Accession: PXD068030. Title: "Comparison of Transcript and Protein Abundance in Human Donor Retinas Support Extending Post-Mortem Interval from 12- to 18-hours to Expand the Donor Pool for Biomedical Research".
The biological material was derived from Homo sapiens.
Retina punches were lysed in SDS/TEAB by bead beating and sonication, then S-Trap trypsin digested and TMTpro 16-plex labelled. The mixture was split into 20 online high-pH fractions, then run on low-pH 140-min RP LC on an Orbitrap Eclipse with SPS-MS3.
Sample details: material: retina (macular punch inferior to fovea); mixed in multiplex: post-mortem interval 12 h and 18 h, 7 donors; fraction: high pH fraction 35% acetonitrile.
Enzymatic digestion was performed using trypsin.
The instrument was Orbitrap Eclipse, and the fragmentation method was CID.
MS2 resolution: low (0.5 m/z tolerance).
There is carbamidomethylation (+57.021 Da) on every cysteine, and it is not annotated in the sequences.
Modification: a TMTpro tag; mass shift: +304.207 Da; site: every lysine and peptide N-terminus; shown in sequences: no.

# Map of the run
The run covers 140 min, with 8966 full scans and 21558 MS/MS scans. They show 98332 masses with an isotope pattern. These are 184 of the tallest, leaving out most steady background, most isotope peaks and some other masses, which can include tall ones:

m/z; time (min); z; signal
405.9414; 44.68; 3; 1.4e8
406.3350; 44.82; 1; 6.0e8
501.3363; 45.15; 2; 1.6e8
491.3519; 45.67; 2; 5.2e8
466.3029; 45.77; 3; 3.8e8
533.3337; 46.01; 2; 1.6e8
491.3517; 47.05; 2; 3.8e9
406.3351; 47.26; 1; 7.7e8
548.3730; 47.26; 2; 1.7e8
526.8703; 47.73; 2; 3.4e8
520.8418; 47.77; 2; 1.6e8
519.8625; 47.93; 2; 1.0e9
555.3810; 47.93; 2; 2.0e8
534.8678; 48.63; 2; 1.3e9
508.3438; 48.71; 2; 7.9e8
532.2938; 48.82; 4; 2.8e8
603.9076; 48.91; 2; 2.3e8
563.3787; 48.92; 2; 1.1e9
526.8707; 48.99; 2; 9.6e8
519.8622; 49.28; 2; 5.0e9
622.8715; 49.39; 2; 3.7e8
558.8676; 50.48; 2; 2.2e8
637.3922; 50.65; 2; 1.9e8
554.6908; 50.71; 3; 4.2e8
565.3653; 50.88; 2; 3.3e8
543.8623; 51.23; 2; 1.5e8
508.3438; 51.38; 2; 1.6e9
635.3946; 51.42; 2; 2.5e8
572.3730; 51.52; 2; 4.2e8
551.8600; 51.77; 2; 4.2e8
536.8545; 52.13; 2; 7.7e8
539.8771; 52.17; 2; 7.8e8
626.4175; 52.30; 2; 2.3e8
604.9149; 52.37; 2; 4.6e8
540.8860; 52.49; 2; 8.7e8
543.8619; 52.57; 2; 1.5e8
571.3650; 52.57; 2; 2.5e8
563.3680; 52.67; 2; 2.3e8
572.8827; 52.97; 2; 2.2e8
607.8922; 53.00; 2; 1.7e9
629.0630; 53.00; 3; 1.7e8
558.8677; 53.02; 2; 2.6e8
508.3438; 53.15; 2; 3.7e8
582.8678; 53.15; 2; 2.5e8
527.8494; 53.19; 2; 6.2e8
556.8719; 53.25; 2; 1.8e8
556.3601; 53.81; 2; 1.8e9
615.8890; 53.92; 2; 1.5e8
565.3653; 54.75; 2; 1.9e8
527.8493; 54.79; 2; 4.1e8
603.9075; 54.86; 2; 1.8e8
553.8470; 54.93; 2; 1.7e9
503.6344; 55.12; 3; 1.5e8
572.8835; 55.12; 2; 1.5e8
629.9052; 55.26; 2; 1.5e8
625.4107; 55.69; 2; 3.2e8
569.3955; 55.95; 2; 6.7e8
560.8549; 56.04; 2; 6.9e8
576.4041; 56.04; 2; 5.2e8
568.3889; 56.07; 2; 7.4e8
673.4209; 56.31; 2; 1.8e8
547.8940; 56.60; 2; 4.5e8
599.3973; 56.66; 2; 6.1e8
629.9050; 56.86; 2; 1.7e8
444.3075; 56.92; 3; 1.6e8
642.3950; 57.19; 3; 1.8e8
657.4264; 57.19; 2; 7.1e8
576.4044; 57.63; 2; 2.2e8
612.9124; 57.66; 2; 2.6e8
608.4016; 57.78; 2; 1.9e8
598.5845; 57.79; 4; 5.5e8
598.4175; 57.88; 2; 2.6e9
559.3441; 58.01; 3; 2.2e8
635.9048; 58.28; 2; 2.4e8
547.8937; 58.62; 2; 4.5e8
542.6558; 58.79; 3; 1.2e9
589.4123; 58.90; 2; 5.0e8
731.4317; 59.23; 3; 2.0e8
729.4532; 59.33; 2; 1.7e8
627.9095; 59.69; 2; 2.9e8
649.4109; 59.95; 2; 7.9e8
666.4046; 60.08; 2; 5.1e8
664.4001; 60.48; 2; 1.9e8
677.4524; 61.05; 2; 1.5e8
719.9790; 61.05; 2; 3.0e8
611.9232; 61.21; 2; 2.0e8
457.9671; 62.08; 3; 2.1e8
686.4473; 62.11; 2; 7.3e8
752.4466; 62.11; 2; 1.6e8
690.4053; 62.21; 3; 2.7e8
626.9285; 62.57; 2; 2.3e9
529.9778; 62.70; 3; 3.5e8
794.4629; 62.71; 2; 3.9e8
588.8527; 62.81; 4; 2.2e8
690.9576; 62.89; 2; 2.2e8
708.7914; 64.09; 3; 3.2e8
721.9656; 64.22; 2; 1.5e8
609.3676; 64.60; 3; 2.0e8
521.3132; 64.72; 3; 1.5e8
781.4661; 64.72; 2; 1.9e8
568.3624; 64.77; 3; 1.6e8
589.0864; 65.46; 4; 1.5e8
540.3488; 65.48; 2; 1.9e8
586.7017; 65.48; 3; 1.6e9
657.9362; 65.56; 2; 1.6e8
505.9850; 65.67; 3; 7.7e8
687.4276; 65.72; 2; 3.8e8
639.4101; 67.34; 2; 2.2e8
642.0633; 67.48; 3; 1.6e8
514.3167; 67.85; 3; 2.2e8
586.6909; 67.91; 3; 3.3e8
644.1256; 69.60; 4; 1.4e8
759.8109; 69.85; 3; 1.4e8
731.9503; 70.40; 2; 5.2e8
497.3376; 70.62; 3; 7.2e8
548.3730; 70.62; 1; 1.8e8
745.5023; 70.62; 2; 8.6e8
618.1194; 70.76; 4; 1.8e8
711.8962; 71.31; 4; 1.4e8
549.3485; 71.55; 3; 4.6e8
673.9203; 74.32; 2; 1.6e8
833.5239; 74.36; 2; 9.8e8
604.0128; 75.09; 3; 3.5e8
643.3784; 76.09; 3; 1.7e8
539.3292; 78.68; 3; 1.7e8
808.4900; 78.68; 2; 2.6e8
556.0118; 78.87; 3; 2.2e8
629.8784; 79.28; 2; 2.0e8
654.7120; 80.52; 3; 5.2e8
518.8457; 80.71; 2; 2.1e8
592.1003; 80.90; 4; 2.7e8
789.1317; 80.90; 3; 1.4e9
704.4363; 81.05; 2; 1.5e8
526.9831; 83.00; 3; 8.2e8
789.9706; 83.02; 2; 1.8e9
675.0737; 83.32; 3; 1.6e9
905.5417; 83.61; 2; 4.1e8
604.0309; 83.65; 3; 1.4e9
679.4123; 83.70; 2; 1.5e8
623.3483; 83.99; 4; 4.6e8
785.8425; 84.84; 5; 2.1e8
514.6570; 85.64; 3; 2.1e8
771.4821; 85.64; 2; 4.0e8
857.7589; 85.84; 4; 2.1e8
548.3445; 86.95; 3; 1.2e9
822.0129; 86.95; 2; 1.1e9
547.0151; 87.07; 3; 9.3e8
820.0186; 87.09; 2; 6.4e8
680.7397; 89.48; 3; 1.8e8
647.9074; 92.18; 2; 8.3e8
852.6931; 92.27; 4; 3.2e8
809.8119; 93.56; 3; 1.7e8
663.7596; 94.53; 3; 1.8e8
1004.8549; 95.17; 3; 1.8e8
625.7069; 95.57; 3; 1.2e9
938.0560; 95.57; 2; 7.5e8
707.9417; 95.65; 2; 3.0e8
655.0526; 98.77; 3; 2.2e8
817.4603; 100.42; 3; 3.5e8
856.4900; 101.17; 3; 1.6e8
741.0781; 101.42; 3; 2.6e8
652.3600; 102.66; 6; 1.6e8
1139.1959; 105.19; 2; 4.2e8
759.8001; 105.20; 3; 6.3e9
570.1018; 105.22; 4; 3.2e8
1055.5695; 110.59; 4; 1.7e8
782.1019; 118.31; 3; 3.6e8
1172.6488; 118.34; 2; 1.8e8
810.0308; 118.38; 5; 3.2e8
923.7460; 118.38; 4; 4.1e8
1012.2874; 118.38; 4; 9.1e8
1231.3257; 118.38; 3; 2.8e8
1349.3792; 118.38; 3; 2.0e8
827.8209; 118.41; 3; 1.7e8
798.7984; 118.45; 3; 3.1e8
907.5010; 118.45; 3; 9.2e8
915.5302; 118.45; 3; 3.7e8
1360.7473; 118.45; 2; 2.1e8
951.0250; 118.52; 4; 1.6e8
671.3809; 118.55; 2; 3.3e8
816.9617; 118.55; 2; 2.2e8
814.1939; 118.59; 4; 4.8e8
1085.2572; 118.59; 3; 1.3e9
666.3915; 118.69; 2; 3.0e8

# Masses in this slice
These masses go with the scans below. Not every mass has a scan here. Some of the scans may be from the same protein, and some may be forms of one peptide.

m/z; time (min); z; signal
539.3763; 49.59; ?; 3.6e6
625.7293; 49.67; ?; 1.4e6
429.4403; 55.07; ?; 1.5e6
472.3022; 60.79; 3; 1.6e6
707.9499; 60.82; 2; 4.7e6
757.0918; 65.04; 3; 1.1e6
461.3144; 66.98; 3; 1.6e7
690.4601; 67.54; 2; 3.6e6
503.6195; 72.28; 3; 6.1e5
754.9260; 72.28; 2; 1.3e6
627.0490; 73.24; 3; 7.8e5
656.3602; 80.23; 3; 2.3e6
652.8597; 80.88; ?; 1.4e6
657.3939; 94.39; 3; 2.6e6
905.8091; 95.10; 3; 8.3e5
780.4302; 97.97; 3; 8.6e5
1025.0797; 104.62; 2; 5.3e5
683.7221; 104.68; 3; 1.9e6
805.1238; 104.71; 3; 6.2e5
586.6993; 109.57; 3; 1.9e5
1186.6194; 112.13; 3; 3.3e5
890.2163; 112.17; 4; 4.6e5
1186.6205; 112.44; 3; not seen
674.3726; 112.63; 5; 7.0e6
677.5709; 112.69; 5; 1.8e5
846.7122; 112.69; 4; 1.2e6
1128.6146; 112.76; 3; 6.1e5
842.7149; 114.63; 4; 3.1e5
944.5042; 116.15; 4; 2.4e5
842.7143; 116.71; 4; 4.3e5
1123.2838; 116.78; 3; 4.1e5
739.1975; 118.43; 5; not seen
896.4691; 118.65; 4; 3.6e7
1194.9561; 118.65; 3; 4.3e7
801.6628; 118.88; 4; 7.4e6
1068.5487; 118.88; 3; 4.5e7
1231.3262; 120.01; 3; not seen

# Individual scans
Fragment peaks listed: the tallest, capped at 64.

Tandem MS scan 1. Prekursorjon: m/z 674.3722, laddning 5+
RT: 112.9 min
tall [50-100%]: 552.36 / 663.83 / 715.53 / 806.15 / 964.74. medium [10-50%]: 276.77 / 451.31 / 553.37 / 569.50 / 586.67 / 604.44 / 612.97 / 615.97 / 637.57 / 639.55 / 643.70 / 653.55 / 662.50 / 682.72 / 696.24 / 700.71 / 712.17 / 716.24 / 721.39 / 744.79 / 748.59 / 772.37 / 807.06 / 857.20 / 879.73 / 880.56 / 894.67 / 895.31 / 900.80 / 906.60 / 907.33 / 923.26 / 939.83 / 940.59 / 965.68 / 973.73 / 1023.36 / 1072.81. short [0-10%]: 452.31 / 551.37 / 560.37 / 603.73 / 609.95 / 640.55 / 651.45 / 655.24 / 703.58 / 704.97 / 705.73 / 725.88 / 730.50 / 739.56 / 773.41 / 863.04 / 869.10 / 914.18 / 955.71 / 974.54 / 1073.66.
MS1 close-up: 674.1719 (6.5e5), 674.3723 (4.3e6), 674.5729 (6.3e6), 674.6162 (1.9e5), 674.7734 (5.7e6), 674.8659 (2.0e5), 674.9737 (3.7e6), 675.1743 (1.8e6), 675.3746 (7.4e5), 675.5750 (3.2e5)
Proposed peptides: {"VPTLLQHLASMDFSTVVSEEDLVTK": "confident"}
Interpreted peaks: {"y_2^2": 276.77, "y_1": 451.31, "y_1 iso1": 452.31, "y_2": 552.36, "y_2 iso1": 553.37, "y_7^2": 569.50, "y_8^2": 612.97, "b_9^2": 639.55, "y_3": 651.45, "y_9^2": 662.50, "y_10^2": 712.17, "b_4": 715.53, "b_11^2": 748.59, "y_12^2 or b_12^2": 806.15, "b_14-18^2": 914.18, "b_14^2": 923.26, "b_15-18^2": 964.74, "b_15^2": 973.73, "b_16^2": 1023.36, "b_17^2 or y_17-18^2": 1072.81}

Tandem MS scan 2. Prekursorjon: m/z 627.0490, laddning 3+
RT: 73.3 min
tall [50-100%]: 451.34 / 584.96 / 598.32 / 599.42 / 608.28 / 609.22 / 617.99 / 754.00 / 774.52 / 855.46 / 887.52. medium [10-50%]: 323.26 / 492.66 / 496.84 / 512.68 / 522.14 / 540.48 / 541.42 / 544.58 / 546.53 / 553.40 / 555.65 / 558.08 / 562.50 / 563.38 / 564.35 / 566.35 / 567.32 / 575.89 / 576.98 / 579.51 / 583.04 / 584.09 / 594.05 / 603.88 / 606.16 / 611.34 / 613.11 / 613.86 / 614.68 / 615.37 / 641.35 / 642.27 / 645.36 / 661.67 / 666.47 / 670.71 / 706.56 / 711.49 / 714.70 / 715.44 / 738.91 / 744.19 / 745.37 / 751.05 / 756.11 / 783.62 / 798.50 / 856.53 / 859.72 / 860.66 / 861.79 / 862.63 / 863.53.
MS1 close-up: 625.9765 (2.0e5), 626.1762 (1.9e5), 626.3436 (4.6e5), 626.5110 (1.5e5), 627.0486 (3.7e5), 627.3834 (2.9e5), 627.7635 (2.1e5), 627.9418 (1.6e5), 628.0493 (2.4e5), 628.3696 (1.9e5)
Proposed peptides: {"NLLEIHGSLFK": "confident"}
Interpreted peaks: {"y_1": 451.34, "y_6^2": 496.84, "b_7^2": 541.42, "y_7^2": 553.40, "b_8^2": 584.96, "y_2": 598.32, "y_8^2": 617.99, "b_9^2": 641.35, "b_3": 645.36, "y_3": 711.49, "b_4": 774.52, "y_4": 798.50, "y_5": 855.46, "y_5 iso1": 856.53, "b_5": 887.52}

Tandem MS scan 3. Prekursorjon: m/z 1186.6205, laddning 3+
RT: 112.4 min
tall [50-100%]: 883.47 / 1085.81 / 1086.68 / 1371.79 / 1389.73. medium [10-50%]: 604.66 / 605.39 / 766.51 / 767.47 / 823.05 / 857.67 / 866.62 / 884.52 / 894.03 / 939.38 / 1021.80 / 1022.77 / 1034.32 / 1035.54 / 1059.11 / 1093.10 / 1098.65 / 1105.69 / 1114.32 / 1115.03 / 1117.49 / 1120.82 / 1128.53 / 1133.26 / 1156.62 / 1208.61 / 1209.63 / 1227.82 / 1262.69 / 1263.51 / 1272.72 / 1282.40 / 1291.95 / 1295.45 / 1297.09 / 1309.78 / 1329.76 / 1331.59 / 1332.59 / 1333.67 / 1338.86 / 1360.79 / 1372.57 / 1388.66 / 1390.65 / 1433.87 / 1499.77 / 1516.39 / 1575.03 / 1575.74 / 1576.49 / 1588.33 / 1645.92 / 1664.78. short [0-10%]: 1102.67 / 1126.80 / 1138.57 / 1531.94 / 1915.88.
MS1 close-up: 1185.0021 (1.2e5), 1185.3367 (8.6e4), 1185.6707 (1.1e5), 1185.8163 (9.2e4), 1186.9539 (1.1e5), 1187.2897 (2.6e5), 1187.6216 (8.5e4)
Proposed peptides: {"HNPGGPSSAVPLLLSYFQGPEAGPVHLFTTY": "fairly confident"}
Interpreted peaks: {"b_13^2": 766.51, "b_14^2": 823.05, "b_15-18^2": 857.67, "b_15^2": 866.62, "b_17^2": 1021.80, "y_9": 1034.32, "b_28^3": 1059.11, "b_18^2": 1085.81, "y_10": 1105.69, "b_19^2": 1114.32, "b_10": 1208.61, "b_10 iso1": 1209.63, "b_22^2": 1262.69, "b_23-18^2": 1282.40, "y_12": 1331.59, "y_12 iso1": 1332.59, "y_25-18^2": 1338.86, "y_13": 1388.66, "b_25^2": 1389.73, "y_14-17": 1499.77, "b_13": 1531.94, "b_28^2": 1588.33}

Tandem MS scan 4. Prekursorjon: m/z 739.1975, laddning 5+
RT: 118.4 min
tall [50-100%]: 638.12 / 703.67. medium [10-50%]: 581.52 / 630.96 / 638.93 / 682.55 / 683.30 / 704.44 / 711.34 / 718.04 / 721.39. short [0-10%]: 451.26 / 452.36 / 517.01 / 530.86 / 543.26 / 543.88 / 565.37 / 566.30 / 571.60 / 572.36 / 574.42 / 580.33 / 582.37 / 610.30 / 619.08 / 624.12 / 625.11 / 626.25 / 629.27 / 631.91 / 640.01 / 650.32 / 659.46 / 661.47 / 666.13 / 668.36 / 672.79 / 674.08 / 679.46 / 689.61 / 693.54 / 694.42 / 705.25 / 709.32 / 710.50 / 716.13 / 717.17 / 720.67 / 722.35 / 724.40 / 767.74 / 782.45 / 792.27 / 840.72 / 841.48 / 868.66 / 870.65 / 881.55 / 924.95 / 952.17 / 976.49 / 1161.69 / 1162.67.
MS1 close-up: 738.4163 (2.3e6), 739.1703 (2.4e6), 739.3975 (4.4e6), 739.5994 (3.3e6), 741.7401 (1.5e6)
Proposed peptides: {"FNIGGPTSSIPILCSYFFDEGPPVLLDK": "fairly confident"}
Interpreted peaks: {"y_1": 451.26, "y_2 or b_2": 566.30}

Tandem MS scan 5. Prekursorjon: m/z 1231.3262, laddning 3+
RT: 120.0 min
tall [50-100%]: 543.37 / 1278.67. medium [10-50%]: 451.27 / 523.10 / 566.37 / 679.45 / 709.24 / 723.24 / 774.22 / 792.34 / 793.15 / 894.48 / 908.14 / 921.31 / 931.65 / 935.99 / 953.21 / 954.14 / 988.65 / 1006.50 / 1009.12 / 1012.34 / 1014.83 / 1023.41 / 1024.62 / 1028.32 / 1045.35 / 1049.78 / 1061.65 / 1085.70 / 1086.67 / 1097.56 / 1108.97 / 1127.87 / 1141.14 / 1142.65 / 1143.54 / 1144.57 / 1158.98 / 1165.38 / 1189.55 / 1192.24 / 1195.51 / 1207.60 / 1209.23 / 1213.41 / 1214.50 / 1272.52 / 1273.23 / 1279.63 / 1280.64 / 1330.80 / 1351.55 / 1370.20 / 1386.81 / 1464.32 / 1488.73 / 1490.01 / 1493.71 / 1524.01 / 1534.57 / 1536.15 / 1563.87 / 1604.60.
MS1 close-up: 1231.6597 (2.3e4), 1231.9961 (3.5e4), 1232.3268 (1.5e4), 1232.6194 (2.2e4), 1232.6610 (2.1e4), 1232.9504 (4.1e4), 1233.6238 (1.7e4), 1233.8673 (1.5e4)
Proposed peptides: {"FNIGGPTSSIPILCSYFFDEGPPVLLDK": "confident"}
Interpreted peaks: {"y_1": 451.27, "y_7^2": 543.37, "y_2": 566.37, "y_3": 679.45, "y_4": 792.34, "y_4 iso1": 793.15, "y_6": 988.65, "b_16^2": 1006.50, "y_7": 1085.70, "y_7 iso1": 1086.67, "y_8": 1142.65, "y_17^2": 1158.98, "y_18^2": 1207.60, "b_10": 1278.67, "b_10 iso1": 1279.63, "y_21^2": 1351.55, "y_10": 1386.81, "b_12": 1488.73, "y_26^2 or b_26^2": 1563.87}

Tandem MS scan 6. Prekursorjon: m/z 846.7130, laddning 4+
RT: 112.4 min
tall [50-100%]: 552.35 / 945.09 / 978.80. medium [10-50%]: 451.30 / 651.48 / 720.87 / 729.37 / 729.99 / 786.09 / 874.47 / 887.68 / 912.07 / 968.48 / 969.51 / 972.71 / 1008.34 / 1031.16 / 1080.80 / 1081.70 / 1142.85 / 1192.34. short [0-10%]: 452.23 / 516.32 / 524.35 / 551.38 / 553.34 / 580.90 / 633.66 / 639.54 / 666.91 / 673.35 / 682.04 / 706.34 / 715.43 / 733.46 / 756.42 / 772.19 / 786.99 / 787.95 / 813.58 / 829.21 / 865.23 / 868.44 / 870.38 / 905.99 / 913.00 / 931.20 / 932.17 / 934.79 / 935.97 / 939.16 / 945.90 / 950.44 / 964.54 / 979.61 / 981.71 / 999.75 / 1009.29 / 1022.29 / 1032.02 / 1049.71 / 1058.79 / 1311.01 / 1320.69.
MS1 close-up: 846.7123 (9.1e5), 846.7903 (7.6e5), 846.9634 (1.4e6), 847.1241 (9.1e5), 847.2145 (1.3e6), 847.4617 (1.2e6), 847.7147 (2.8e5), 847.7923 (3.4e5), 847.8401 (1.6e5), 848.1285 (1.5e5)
Compared with scan 1, the neutral mass is about 16.00 Da heavier. Shared peaks include that scan's b_4, b_9^2, y_1, y_2 and y_3. Moved by the same mass, divided by the ion's charge: scan 1's b_11^2 to 756.42, b_14^2 to 931.20, b_15^2 to 981.71, b_16^2 to 1031.16.
Proposed peptides: {"VPTLLQHLASM[Oxidation]DFSTVVSEEDLVTK": "confident"}
Interpreted peaks: {"y_1": 451.30, "y_1 iso1": 452.23, "y_2": 552.35, "y_2 iso1": 553.34, "b_9^2": 639.54, "y_3": 651.48, "b_4": 715.43, "b_11^2": 756.42, "b_13^2": 887.68, "b_14^2": 931.20, "b_15-18^2": 972.71, "b_15^2": 981.71, "y_6": 1008.34, "y_6 iso1": 1009.29, "b_16^2": 1031.16, "b_17^2": 1080.80}

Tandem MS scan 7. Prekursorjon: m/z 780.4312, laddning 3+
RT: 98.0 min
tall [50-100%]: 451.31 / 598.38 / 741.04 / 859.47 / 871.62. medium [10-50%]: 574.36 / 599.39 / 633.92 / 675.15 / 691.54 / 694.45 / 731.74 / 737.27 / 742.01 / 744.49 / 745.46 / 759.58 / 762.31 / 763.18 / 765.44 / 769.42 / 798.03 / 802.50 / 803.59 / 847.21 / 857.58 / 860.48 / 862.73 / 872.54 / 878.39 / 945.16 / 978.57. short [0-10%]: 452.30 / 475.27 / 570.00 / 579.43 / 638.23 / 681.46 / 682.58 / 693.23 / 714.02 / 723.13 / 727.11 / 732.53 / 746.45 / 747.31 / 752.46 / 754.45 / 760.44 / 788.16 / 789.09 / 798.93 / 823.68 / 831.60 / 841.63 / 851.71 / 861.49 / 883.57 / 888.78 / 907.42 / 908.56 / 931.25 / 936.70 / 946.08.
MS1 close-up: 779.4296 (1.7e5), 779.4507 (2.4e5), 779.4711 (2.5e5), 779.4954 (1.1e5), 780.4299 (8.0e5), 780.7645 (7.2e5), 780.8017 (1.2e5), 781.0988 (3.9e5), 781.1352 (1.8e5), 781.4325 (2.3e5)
Proposed peptides: {"GLVGLSFCGADVGGFFK": "confident"}
Interpreted peaks: {"y_1": 451.31, "y_1 iso1": 452.30, "b_2": 475.27, "b_8^2": 570.00, "b_3": 574.36, "y_2": 598.38, "y_2 iso1": 599.39, "b_10^2": 633.92, "y_10^2": 681.46, "b_11^2": 691.54, "b_12^2": 741.04, "b_5": 744.49, "y_3": 745.46, "y_3 iso1": 746.45, "b_13^2": 769.42, "b_14^2": 798.03, "y_4": 802.50, "y_4 iso1": 803.59, "b_6": 831.60, "y_5": 859.47, "y_5 iso1": 860.48, "b_15^2": 871.62, "y_14^2": 883.57, "b_16^2": 945.16, "b_7": 978.57}

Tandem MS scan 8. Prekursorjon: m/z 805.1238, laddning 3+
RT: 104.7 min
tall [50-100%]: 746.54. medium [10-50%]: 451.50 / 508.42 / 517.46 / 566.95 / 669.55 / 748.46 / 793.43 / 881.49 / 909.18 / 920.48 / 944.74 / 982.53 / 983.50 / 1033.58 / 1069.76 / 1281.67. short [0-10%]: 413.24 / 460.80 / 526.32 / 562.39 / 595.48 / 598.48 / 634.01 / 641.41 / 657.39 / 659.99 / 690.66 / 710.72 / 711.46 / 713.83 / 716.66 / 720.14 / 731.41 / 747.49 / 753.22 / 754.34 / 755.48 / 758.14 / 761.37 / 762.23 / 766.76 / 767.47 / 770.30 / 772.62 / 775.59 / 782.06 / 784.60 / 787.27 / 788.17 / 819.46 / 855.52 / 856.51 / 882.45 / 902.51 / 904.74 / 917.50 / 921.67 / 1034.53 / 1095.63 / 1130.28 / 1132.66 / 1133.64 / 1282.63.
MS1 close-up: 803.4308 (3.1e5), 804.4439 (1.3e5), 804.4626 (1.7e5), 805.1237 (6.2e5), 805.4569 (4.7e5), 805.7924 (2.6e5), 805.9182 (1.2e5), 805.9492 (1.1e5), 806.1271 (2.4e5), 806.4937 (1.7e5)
Proposed peptides: {"SLGWATLVGEITAGNLLHTR": "confident"}
Interpreted peaks: {"y_3": 413.24, "b_7-18^2 or y_4-18": 508.42, "b_7^2": 517.46, "y_4": 526.32, "b_3": 562.39, "b_8^2": 566.95, "b_9^2": 595.48, "y_12^2": 641.41, "b_10^2": 659.99, "b_4": 748.46, "y_7-17 or b_13-18^2": 793.43, "b_5": 819.46, "y_8": 881.49, "y_8 iso1": 882.45, "b_6-18": 902.51, "y_17-18^2": 917.50, "b_6": 920.48, "b_6 iso1": 921.67, "b_16^2": 944.74, "y_9": 982.53, "y_9 iso1": 983.50, "b_7": 1033.58, "b_7 iso1": 1034.53, "b_18^2": 1069.76, "y_10": 1095.63, "b_8": 1132.66, "b_8 iso1": 1133.64, "y_12": 1281.67, "y_12 iso1": 1282.63}

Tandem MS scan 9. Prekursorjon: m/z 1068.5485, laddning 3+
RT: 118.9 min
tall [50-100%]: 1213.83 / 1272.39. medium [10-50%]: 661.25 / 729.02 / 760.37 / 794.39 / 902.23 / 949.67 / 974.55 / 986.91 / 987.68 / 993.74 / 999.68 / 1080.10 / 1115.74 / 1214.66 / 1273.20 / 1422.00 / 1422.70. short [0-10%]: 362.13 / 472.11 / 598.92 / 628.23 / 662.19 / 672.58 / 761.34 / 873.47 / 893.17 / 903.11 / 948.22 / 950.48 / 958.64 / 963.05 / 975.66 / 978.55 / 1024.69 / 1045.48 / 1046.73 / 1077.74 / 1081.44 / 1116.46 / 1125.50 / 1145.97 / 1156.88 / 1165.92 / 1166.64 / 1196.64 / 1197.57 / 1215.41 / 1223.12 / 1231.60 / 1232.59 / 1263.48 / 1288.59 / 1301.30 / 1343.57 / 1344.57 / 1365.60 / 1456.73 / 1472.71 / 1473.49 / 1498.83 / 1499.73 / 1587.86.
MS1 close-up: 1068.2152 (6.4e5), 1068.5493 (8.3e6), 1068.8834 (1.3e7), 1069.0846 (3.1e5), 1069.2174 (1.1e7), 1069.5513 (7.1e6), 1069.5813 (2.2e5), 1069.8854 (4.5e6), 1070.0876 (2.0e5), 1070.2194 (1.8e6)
Proposed peptides: {"TATAAEEFAFLMQSLGWATLVGEITAGN": "confident"}
Interpreted peaks: {"y_4": 362.13, "y_7": 661.25, "y_7 iso1": 662.19, "b_11^2": 729.02, "y_8": 760.37, "y_8 iso1": 761.34, "b_12^2": 794.39, "y_9": 873.47, "b_14-18^2": 893.17, "b_14^2": 902.23, "b_15-18^2": 949.67, "b_15^2": 958.64, "y_10": 974.55, "y_10 iso1": 975.66, "b_7": 978.55, "b_16^2": 986.91, "y_11": 1045.48, "b_17^2": 1080.10, "b_18^2": 1115.74, "b_8": 1125.50, "b_9": 1196.64, "b_20-18^2": 1213.83, "b_20^2": 1223.12, "y_12": 1231.60, "y_12 iso1": 1232.59, "b_21^2": 1272.39, "y_13": 1288.59, "b_10": 1343.57, "b_10 iso1": 1344.57, "b_23^2": 1365.60, "b_24^2": 1422.00, "b_11": 1456.73, "b_25^2": 1472.71, "b_26-18^2": 1498.83, "b_12": 1587.86}

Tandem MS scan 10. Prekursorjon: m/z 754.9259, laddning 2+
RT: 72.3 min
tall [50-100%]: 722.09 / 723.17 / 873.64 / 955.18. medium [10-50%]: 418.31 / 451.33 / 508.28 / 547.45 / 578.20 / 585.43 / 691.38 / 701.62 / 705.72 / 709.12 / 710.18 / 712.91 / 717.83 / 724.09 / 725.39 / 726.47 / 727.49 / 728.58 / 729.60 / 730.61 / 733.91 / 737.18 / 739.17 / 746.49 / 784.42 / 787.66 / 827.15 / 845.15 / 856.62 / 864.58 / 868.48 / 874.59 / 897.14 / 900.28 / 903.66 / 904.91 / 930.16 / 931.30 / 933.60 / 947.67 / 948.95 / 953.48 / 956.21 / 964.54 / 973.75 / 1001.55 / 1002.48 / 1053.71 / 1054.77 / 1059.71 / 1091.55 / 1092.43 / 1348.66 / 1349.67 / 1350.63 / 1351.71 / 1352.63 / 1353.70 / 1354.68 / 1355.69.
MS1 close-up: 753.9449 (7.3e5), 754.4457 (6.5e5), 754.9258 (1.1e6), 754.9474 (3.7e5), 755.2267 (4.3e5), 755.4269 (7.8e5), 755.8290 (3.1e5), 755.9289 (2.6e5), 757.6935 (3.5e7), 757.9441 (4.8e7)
Proposed peptides: {"LCFFEGK": "fairly confident"}
Interpreted peaks: {"b_1": 418.31, "y_1": 451.33, "y_2": 508.28, "b_2": 578.20, "b_3": 725.39, "y_4": 784.42, "b_5": 1001.55, "b_5 iso1": 1002.48, "y_6": 1091.55}

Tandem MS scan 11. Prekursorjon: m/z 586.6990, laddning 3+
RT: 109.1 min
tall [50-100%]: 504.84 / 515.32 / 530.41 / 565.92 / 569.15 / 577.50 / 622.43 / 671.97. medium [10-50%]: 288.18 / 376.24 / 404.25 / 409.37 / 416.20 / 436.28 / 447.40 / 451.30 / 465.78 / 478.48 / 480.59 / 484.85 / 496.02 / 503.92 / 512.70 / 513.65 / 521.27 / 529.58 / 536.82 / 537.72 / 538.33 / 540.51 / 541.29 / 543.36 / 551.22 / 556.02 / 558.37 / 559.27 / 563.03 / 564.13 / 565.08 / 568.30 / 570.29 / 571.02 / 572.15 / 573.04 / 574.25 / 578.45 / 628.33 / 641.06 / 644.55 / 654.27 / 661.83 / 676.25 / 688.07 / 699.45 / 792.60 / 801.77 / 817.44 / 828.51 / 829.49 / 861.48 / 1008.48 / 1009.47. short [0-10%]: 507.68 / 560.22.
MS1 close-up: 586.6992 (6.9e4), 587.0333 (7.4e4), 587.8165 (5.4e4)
Proposed peptides: {"NLTLALEALVQLR": "fairly confident"}
Interpreted peaks: {"y_2": 288.18, "y_3": 416.20, "b_6^2": 465.78, "y_4": 515.32, "b_7^2": 530.41, "b_8^2": 565.92, "b_9^2": 622.43, "y_5": 628.33, "b_10^2": 671.97, "y_6": 699.45, "b_12^2": 792.60, "b_5": 817.44, "y_7": 828.51}

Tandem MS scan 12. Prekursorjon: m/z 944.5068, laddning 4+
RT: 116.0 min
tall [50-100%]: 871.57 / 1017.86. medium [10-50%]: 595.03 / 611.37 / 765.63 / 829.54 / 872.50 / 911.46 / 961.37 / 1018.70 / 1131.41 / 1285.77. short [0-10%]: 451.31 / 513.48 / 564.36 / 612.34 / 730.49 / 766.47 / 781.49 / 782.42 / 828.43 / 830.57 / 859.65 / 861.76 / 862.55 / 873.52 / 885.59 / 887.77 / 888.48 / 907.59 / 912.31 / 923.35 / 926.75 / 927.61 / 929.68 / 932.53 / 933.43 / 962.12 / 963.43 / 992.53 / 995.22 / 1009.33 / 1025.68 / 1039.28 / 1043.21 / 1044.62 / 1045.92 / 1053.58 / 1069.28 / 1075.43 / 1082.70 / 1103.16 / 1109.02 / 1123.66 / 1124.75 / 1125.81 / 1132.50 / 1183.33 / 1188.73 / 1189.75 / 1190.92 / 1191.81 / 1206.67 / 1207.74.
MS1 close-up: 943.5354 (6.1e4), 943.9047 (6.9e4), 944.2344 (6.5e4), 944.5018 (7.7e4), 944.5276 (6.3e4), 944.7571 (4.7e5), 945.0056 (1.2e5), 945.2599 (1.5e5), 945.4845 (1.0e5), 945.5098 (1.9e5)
Proposed peptides: {"AQILVLTYPLIGNYGIPPDEMDEFGLCK": "fairly confident"}
Interpreted peaks: {"y_1": 451.31, "y_2": 611.37, "y_2 iso1": 612.34, "b_4": 730.49, "y_4": 781.49, "y_4 iso1": 782.42, "b_5": 829.54, "b_5 iso1": 830.57, "y_12^2": 871.57, "y_5-17": 911.46, "y_5-17 iso1": 912.31, "b_14^2": 932.53, "b_15^2": 961.37, "b_16^2": 1017.86, "b_7-18": 1025.68, "y_17^2": 1123.66, "b_8-18": 1188.73, "b_8": 1206.67, "b_8 iso1": 1207.74}

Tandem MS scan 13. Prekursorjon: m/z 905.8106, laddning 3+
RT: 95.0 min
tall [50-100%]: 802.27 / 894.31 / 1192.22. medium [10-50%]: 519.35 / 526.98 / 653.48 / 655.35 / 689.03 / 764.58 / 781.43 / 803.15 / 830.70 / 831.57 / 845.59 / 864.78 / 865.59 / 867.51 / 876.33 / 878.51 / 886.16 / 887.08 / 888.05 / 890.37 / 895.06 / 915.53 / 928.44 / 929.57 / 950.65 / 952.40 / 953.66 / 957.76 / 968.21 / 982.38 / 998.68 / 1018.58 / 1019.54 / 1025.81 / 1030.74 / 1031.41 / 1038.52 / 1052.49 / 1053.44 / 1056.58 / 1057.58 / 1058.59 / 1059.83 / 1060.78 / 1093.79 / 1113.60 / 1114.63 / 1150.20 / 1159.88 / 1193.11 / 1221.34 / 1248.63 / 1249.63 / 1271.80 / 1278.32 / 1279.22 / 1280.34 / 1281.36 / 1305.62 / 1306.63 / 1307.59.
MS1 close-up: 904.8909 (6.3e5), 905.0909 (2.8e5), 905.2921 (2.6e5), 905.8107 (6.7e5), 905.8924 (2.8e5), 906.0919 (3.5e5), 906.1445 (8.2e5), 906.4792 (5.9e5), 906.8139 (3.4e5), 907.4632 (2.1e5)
Proposed peptides: {"LLSYFQGPEAGPVHLFTTYDR": "confident"}
Interpreted peaks: {"y_11^2": 653.48, "y_5": 655.35, "y_12^2": 689.03, "b_4": 781.43, "y_6": 802.27, "y_6 iso1": 803.15, "y_15^2": 830.70, "y_16^2": 894.31, "y_7": 915.53, "b_5": 928.44, "b_5 iso1": 929.57, "b_15^2": 957.76, "y_17^2": 968.21, "b_6-18": 1038.52, "y_8": 1052.49, "b_6": 1056.58, "b_7": 1113.60, "b_7 iso1": 1114.63, "y_10": 1248.63, "y_11": 1305.62}

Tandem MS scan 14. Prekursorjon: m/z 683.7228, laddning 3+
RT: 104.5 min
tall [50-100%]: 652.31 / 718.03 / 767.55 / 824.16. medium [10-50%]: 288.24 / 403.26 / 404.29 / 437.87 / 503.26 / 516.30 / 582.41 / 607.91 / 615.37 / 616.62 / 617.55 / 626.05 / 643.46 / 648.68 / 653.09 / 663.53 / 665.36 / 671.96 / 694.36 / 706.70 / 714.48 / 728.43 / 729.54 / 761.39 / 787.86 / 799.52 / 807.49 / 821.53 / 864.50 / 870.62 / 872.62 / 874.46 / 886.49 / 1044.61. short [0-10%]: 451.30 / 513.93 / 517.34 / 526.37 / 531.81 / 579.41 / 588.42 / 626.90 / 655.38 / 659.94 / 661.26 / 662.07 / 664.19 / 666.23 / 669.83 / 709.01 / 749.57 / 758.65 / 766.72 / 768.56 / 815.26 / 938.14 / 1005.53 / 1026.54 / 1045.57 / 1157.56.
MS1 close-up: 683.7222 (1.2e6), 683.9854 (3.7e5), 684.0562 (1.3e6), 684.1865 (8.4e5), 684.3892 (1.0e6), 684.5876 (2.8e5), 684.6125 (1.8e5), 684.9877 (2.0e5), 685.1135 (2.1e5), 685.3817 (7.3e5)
Proposed peptides: {"VWGNLMGTSALVLDLR": "confident"}
Interpreted peaks: {"y_2": 288.24, "y_3": 403.26, "y_10-18^2": 513.93, "y_4": 516.30, "y_4 iso1": 517.34, "y_11-18^2": 579.41, "b_8^2": 582.41, "y_11^2": 588.42, "y_5": 615.37, "b_9^2": 626.05, "b_10-18^2": 652.31, "b_10^2": 661.26, "b_11-18^2": 709.01, "b_11^2": 718.03, "y_6": 728.43, "y_6 iso1": 729.54, "b_12-18^2": 758.65, "b_4": 761.39, "b_12^2": 767.55, "y_7": 799.52, "b_13^2": 824.16, "b_14-18^2": 872.62, "b_5": 874.46, "y_8": 886.49, "b_15^2": 938.14, "b_6": 1005.53, "y_10-18": 1026.54, "y_10": 1044.61, "y_11-18": 1157.56}

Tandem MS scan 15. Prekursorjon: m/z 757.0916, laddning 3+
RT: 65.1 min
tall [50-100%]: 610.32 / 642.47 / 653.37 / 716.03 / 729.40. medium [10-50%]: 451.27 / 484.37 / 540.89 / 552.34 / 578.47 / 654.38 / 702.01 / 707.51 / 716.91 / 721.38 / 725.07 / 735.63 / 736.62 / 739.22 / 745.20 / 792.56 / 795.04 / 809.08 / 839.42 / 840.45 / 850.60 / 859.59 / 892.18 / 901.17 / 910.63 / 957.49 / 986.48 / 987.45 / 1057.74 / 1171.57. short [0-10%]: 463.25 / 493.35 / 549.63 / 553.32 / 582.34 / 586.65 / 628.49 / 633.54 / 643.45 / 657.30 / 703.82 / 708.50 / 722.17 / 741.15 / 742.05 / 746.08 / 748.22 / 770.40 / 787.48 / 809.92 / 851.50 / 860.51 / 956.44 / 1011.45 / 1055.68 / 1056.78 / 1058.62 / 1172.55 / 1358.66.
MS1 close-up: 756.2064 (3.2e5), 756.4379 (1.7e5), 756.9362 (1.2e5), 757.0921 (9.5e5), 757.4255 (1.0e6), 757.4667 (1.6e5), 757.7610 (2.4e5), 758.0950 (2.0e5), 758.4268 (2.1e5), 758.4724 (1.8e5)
Proposed peptides: {"SQHINTLGQFWTTK": "confident"}
Interpreted peaks: {"y_1": 451.27, "b_6^2": 493.35, "b_7-18^2": 540.89, "b_7^2": 549.63, "y_2": 552.34, "y_2 iso1": 553.32, "b_8^2": 578.47, "b_9-18^2": 633.54, "b_9^2": 642.47, "y_3": 653.37, "y_3 iso1": 654.38, "b_3": 657.30, "b_10^2": 716.03, "b_4": 770.40, "b_11^2": 809.08, "y_4": 839.42, "y_4 iso1": 840.45, "b_12-18^2": 850.60, "b_12^2": 859.59, "a_6": 957.49, "y_5": 986.48, "y_5 iso1": 987.45, "y_7": 1171.57, "y_7 iso1": 1172.55}

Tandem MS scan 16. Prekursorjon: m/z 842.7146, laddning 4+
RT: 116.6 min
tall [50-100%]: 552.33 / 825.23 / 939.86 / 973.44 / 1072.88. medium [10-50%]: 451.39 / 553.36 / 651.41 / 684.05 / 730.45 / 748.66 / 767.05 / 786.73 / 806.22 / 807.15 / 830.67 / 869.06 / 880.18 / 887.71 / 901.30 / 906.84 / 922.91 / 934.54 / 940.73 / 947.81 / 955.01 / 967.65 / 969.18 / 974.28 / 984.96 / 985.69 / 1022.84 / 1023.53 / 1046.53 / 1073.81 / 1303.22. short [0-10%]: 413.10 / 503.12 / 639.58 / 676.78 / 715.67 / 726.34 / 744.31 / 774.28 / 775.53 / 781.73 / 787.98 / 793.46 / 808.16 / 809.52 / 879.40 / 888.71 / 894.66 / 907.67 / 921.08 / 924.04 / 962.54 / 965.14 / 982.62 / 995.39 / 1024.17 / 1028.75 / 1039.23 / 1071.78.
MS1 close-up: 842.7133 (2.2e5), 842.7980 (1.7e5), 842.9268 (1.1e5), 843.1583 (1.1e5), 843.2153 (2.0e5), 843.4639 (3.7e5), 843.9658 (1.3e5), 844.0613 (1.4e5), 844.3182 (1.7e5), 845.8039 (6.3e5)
The same neutral mass as scan 1, at another charge, but 4 min later. Shared peaks include scan 1's b_9^2, b_11^2, b_15^2, y_1, y_2 and y_3.
Proposed peptides: {"VPTLLQHLASMDFSTVVSEEDLVTK": "confident"}
Interpreted peaks: {"y_1": 451.39, "y_2": 552.33, "y_2 iso1": 553.36, "b_9^2": 639.58, "y_3": 651.41, "b_11^2": 748.66, "b_12^2 or y_12^2": 806.22, "b_14^2 or y_22^3": 922.91, "b_15^2": 973.44, "b_17^2": 1072.88}

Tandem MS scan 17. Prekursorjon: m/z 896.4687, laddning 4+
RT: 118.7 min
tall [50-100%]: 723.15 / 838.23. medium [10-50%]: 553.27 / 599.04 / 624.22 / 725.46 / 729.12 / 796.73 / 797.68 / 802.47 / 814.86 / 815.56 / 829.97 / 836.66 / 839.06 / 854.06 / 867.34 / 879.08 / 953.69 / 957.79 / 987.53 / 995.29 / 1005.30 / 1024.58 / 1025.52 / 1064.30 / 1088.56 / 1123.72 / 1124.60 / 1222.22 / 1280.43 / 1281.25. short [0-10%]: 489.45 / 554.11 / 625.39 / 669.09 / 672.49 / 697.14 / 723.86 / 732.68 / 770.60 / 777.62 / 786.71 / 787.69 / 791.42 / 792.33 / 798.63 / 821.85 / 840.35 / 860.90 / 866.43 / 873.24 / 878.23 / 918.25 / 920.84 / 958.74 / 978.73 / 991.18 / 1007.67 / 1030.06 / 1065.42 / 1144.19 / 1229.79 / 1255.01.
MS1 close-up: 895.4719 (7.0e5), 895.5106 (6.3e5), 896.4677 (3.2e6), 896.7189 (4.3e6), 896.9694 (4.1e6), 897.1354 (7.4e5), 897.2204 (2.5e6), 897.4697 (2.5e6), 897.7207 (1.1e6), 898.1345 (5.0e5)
Proposed peptides: {"TATAAEEFAFLM[Oxidation]QSLGWATLVGEITAGNLLH": "fairly confident"}
Interpreted peaks: {"y_5": 553.27, "y_5 iso1": 554.11, "y_6": 624.22, "y_6 iso1": 625.39, "y_7": 725.46, "y_8": 838.23, "y_8 iso1": 839.06, "b_16^2": 995.29, "y_10": 1024.58, "y_10 iso1": 1025.52, "y_20^2": 1064.30, "b_18^2 or y_11": 1123.72, "y_23^2": 1229.79, "b_21^2": 1280.43}

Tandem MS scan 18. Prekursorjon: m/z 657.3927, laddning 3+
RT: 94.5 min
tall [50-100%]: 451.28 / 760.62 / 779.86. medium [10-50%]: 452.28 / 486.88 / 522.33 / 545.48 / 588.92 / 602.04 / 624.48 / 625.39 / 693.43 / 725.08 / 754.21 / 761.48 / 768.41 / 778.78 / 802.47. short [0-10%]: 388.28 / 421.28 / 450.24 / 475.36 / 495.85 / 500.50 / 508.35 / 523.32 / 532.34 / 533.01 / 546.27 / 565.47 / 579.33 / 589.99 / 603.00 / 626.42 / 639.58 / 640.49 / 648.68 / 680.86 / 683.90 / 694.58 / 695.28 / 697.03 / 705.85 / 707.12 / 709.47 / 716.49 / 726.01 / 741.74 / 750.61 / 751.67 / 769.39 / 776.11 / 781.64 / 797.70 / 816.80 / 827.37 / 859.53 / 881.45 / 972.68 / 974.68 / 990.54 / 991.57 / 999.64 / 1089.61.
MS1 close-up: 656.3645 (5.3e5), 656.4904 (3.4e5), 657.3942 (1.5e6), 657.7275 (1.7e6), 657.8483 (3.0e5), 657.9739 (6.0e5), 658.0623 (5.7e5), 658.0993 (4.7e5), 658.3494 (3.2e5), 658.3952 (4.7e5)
Proposed peptides: {"LFQPSLVLDMAK": "confident"}
Interpreted peaks: {"y_1": 451.28, "y_1 iso1": 452.28, "b_6-18^2": 486.88, "y_2": 522.33, "y_2 iso1": 523.32, "b_7^2": 545.48, "b_2": 565.47, "b_8^2": 602.04, "b_3": 693.43, "b_10^2": 725.08, "b_11^2": 760.62, "y_4": 768.41, "y_4 iso1": 769.39, "y_5": 881.45, "b_6": 990.54, "b_6 iso1": 991.57, "b_7": 1089.61}

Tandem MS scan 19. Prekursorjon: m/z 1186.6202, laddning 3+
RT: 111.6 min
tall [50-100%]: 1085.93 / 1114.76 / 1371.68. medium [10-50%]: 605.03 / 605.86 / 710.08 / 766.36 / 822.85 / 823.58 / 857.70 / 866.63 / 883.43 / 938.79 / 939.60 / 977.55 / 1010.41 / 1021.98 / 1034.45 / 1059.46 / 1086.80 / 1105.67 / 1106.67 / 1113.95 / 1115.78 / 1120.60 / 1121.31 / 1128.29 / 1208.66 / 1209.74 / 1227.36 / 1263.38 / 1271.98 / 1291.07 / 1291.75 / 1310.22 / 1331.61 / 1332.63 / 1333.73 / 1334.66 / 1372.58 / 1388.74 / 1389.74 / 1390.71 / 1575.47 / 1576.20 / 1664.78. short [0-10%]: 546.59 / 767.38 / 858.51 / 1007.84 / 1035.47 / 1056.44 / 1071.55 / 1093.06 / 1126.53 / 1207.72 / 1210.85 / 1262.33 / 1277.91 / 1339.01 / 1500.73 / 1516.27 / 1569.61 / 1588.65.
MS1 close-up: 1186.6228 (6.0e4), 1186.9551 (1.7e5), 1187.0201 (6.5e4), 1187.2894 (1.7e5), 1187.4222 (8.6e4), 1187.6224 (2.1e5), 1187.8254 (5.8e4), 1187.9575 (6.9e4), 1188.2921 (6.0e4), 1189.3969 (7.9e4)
Same precursor as scan 3. The peaks in common include scan 3's b_13^2, b_15^2, b_17^2, b_18^2, y_9, y_10, y_12 and y_13.
Proposed peptides: {"HNPGGPSSAVPLLLSYFQGPEAGPVHLFTTY": "fairly confident"}
Interpreted peaks: {"b_10^2": 605.03, "b_12^2": 710.08, "b_13^2": 766.36, "b_15-18^2": 857.70, "b_15^2": 866.63, "y_8": 977.55, "b_17^2": 1021.98, "y_9": 1034.45, "y_9 iso1": 1035.47, "b_18^2": 1085.93, "y_10": 1105.67, "b_30^3": 1126.53, "b_10": 1208.66, "b_10 iso1": 1209.74, "b_21^2": 1227.36, "b_23^2": 1291.07, "y_12": 1331.61, "y_13": 1388.74}

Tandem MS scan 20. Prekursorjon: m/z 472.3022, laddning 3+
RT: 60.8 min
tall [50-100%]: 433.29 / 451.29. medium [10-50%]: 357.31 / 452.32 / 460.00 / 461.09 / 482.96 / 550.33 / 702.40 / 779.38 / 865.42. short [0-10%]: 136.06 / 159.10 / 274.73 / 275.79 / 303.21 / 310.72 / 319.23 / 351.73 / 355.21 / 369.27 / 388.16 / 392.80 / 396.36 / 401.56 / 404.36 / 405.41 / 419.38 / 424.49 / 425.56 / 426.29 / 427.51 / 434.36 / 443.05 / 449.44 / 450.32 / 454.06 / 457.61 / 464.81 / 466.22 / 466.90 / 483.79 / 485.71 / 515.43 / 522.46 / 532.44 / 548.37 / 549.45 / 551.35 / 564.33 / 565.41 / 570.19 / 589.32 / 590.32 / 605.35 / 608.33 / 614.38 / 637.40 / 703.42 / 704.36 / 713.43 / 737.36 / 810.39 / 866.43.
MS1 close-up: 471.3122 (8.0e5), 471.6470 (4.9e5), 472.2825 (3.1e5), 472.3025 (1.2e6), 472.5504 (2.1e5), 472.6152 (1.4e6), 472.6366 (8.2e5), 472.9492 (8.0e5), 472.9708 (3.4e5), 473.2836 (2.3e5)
Proposed peptides: {"NLGLYVK": "fairly confident"}
Interpreted peaks: {"imm(Y)": 136.06, "y_3^2": 357.31, "b_5^2 or y_1-18": 433.29, "y_1": 451.29, "y_1 iso1": 452.32, "b_6^2": 482.96, "y_2": 550.33, "y_2 iso1": 551.35, "b_3": 589.32, "b_4": 702.40, "b_4 iso1": 703.42, "y_3": 713.43, "b_5": 865.42, "b_5 iso1": 866.43}

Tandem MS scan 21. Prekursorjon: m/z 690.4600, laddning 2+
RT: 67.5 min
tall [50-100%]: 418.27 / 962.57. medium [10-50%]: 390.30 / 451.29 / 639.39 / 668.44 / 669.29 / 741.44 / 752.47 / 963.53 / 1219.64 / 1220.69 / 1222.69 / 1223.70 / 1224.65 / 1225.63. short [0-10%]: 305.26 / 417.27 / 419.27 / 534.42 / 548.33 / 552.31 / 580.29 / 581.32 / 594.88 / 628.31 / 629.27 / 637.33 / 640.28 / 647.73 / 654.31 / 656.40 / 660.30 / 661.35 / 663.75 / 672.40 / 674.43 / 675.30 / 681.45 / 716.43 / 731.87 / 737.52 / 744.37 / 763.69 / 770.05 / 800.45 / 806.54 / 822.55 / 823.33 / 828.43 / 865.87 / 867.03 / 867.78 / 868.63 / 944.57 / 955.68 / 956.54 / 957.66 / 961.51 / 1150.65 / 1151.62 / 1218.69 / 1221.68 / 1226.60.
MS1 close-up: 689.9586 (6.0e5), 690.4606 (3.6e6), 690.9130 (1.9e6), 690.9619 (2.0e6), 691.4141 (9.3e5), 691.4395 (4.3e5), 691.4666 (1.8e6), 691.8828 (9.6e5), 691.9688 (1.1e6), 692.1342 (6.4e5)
Proposed peptides: {"LPILSTK": "confident"}
Interpreted peaks: {"a_1": 390.30, "b_1": 418.27, "b_1 iso1": 419.27, "y_1": 451.29, "y_2": 552.31, "b_3": 628.31, "b_3 iso1": 629.27, "y_3": 639.39, "y_3 iso1": 640.28, "precursor-18^2": 681.45, "b_4": 741.44, "y_4": 752.47, "b_5": 828.43, "y_6-18": 944.57, "y_6": 962.57, "y_6 iso1": 963.53}

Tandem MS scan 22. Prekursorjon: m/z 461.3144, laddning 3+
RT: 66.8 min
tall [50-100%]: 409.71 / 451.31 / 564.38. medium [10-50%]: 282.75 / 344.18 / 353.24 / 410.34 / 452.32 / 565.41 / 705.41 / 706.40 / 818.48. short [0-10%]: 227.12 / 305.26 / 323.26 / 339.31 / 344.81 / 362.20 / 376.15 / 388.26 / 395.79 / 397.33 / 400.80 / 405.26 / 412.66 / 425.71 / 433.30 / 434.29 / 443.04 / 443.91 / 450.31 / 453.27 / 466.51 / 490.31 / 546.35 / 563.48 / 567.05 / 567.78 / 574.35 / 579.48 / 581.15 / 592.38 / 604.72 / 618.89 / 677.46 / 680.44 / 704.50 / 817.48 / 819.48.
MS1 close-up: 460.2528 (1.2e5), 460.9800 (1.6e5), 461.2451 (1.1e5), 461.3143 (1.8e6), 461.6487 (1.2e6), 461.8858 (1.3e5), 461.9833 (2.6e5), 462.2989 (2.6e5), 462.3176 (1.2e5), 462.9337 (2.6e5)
Proposed peptides: {"SSLIIIK": "tentative", "SSLIILK": "doubtful", "SSILIIK": "doubtful", "SVTLLIK": "doubtful"}
Interpreted peaks (best match): {"y_2^2": 282.75, "y_3^2": 339.31, "b_4-18^2": 344.18, "b_4^2": 353.24, "y_4^2": 395.79, "b_5^2": 409.71, "y_1-18": 433.30, "y_1-18 iso1": 434.29, "y_1": 451.31, "b_6^2": 466.51, "y_2": 564.38, "y_2 iso1": 565.41, "b_3": 592.38, "y_3": 677.46, "b_4": 705.41, "b_4 iso1": 706.40, "b_5": 818.48, "b_5 iso1": 819.48}

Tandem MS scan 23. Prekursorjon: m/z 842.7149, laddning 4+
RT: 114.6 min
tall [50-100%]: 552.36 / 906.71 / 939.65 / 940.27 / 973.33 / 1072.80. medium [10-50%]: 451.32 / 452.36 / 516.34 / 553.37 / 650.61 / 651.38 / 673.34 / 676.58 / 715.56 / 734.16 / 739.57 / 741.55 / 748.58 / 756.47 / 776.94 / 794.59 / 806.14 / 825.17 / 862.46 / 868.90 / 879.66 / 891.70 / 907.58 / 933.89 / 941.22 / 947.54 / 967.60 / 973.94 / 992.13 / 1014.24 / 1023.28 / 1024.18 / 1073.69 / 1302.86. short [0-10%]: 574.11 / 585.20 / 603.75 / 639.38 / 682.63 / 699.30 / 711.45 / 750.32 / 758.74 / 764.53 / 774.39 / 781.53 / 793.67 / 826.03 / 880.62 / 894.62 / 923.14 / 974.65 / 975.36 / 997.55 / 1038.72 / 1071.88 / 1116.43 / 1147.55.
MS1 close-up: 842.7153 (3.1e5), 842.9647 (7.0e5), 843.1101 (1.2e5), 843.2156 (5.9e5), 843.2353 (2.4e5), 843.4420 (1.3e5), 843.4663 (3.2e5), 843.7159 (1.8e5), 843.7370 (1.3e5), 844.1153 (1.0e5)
Same precursor as scan 16, but 2 min earlier. The peaks in common include that scan's b_9^2, b_11^2, b_15^2, b_17^2, y_1, y_2 and y_3.
Proposed peptides: {"VPTLLQHLASMDFSTVVSEEDLVTK": "confident"}
Interpreted peaks: {"y_1": 451.32, "y_1 iso1": 452.36, "y_2": 552.36, "y_2 iso1": 553.37, "b_9^2": 639.38, "y_3": 651.38, "b_4": 715.56, "b_11^2": 748.58, "y_4": 764.53, "y_12^2 or b_12^2": 806.14, "b_14^2 or y_22^3": 923.14, "b_15^2": 973.33, "b_16-18^2": 1014.24, "b_16^2": 1023.28, "b_17^2": 1072.80, "b_18^2": 1116.43, "b_21^2": 1302.86}

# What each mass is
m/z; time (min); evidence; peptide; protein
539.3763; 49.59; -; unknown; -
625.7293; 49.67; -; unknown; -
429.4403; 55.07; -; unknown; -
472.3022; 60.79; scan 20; NLGLYVK; GANAB
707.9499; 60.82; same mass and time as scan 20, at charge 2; NLGLYVK; GANAB
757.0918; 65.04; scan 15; SQHINTLGQFWTTK; DHRS3
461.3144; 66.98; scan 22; SSLIIIK (I or L uncertain); SIRT5 (or a close relative)
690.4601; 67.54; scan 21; LPILSTK; MAP4
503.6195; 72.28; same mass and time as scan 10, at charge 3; LCFFEGK; MAP4
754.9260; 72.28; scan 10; LCFFEGK; MAP4
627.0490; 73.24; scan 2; NLLEIHGSLFK; SIRT5 (or a close relative)
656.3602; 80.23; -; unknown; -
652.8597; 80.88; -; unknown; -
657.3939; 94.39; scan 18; LFQPSLVLDMAK; RBP3
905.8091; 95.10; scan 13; LLSYFQGPEAGPVHLFTTYDR; RBP3
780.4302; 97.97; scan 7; GLVGLSFCGADVGGFFK; GANAB
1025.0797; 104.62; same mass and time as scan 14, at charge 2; VWGNLMGTSALVLDLR; RBP3
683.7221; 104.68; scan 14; VWGNLMGTSALVLDLR; RBP3
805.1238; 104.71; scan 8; SLGWATLVGEITAGNLLHTR; RBP3
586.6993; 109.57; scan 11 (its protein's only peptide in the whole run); NLTLALEALVQLR; ALG2 (rests on one peptide)
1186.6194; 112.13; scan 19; HNPGGPSSAVPLLLSYFQGPEAGPVHLFTTY; RBP3
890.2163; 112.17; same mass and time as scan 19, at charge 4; HNPGGPSSAVPLLLSYFQGPEAGPVHLFTTY; RBP3
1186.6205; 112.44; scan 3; HNPGGPSSAVPLLLSYFQGPEAGPVHLFTTY; RBP3
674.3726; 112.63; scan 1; VPTLLQHLASMDFSTVVSEEDLVTK; RBP3
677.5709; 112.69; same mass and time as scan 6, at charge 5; VPTLLQHLASM[Oxidation]DFSTVVSEEDLVTK; RBP3
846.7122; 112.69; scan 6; VPTLLQHLASM[Oxidation]DFSTVVSEEDLVTK; RBP3
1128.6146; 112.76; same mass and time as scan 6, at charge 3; VPTLLQHLASM[Oxidation]DFSTVVSEEDLVTK; RBP3
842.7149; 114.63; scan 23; VPTLLQHLASMDFSTVVSEEDLVTK; RBP3
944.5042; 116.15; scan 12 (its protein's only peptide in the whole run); AQILVLTYPLIGNYGIPPDEMDEFGLCK; CAD (rests on one peptide)
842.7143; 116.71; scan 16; VPTLLQHLASMDFSTVVSEEDLVTK; RBP3
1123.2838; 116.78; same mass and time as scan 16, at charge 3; VPTLLQHLASMDFSTVVSEEDLVTK; RBP3
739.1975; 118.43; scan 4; FNIGGPTSSIPILCSYFFDEGPPVLLDK; RBP3
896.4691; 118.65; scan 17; TATAAEEFAFLM[Oxidation]QSLGWATLVGEITAGNLLH; RBP3
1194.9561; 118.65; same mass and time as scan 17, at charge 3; TATAAEEFAFLM[Oxidation]QSLGWATLVGEITAGNLLH; RBP3
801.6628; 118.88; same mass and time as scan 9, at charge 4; TATAAEEFAFLMQSLGWATLVGEITAGN; RBP3
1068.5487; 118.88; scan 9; TATAAEEFAFLMQSLGWATLVGEITAGN; RBP3
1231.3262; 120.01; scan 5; FNIGGPTSSIPILCSYFFDEGPPVLLDK; RBP3

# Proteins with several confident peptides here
- Scans 1, 3, 4, 5, 6, 8, 9, 13, 14, 16, 17, 18, 19 and 23: 9 peptides of Retinol-binding protein 3 (RBP3, P10745). These scans cover residues 22-33, 155-170, 347-371, 480-512, 545-577 and 1083-1110 of its 1247 residues.
- Scans 2 and 22: 2 peptides of Isoform 2 of NAD-dependent protein deacylase sirtuin-5, mitochondrial (SIRT5, Q9NXA8-2). These scans cover residues 153-163 and 292-298 of its 299 residues. Each could also come from a close relative.
- Scans 7 and 20: 2 peptides of Neutral alpha-glucosidase AB (GANAB, Q14697). These scans cover residues 485-491 and 637-653 of its 944 residues.
- Scans 10 and 21: 2 peptides of Isoform 3 of Microtubule-associated protein 4 (MAP4, P27816-3). These scans cover residues 77-83 and 374-380 of its 539 residues.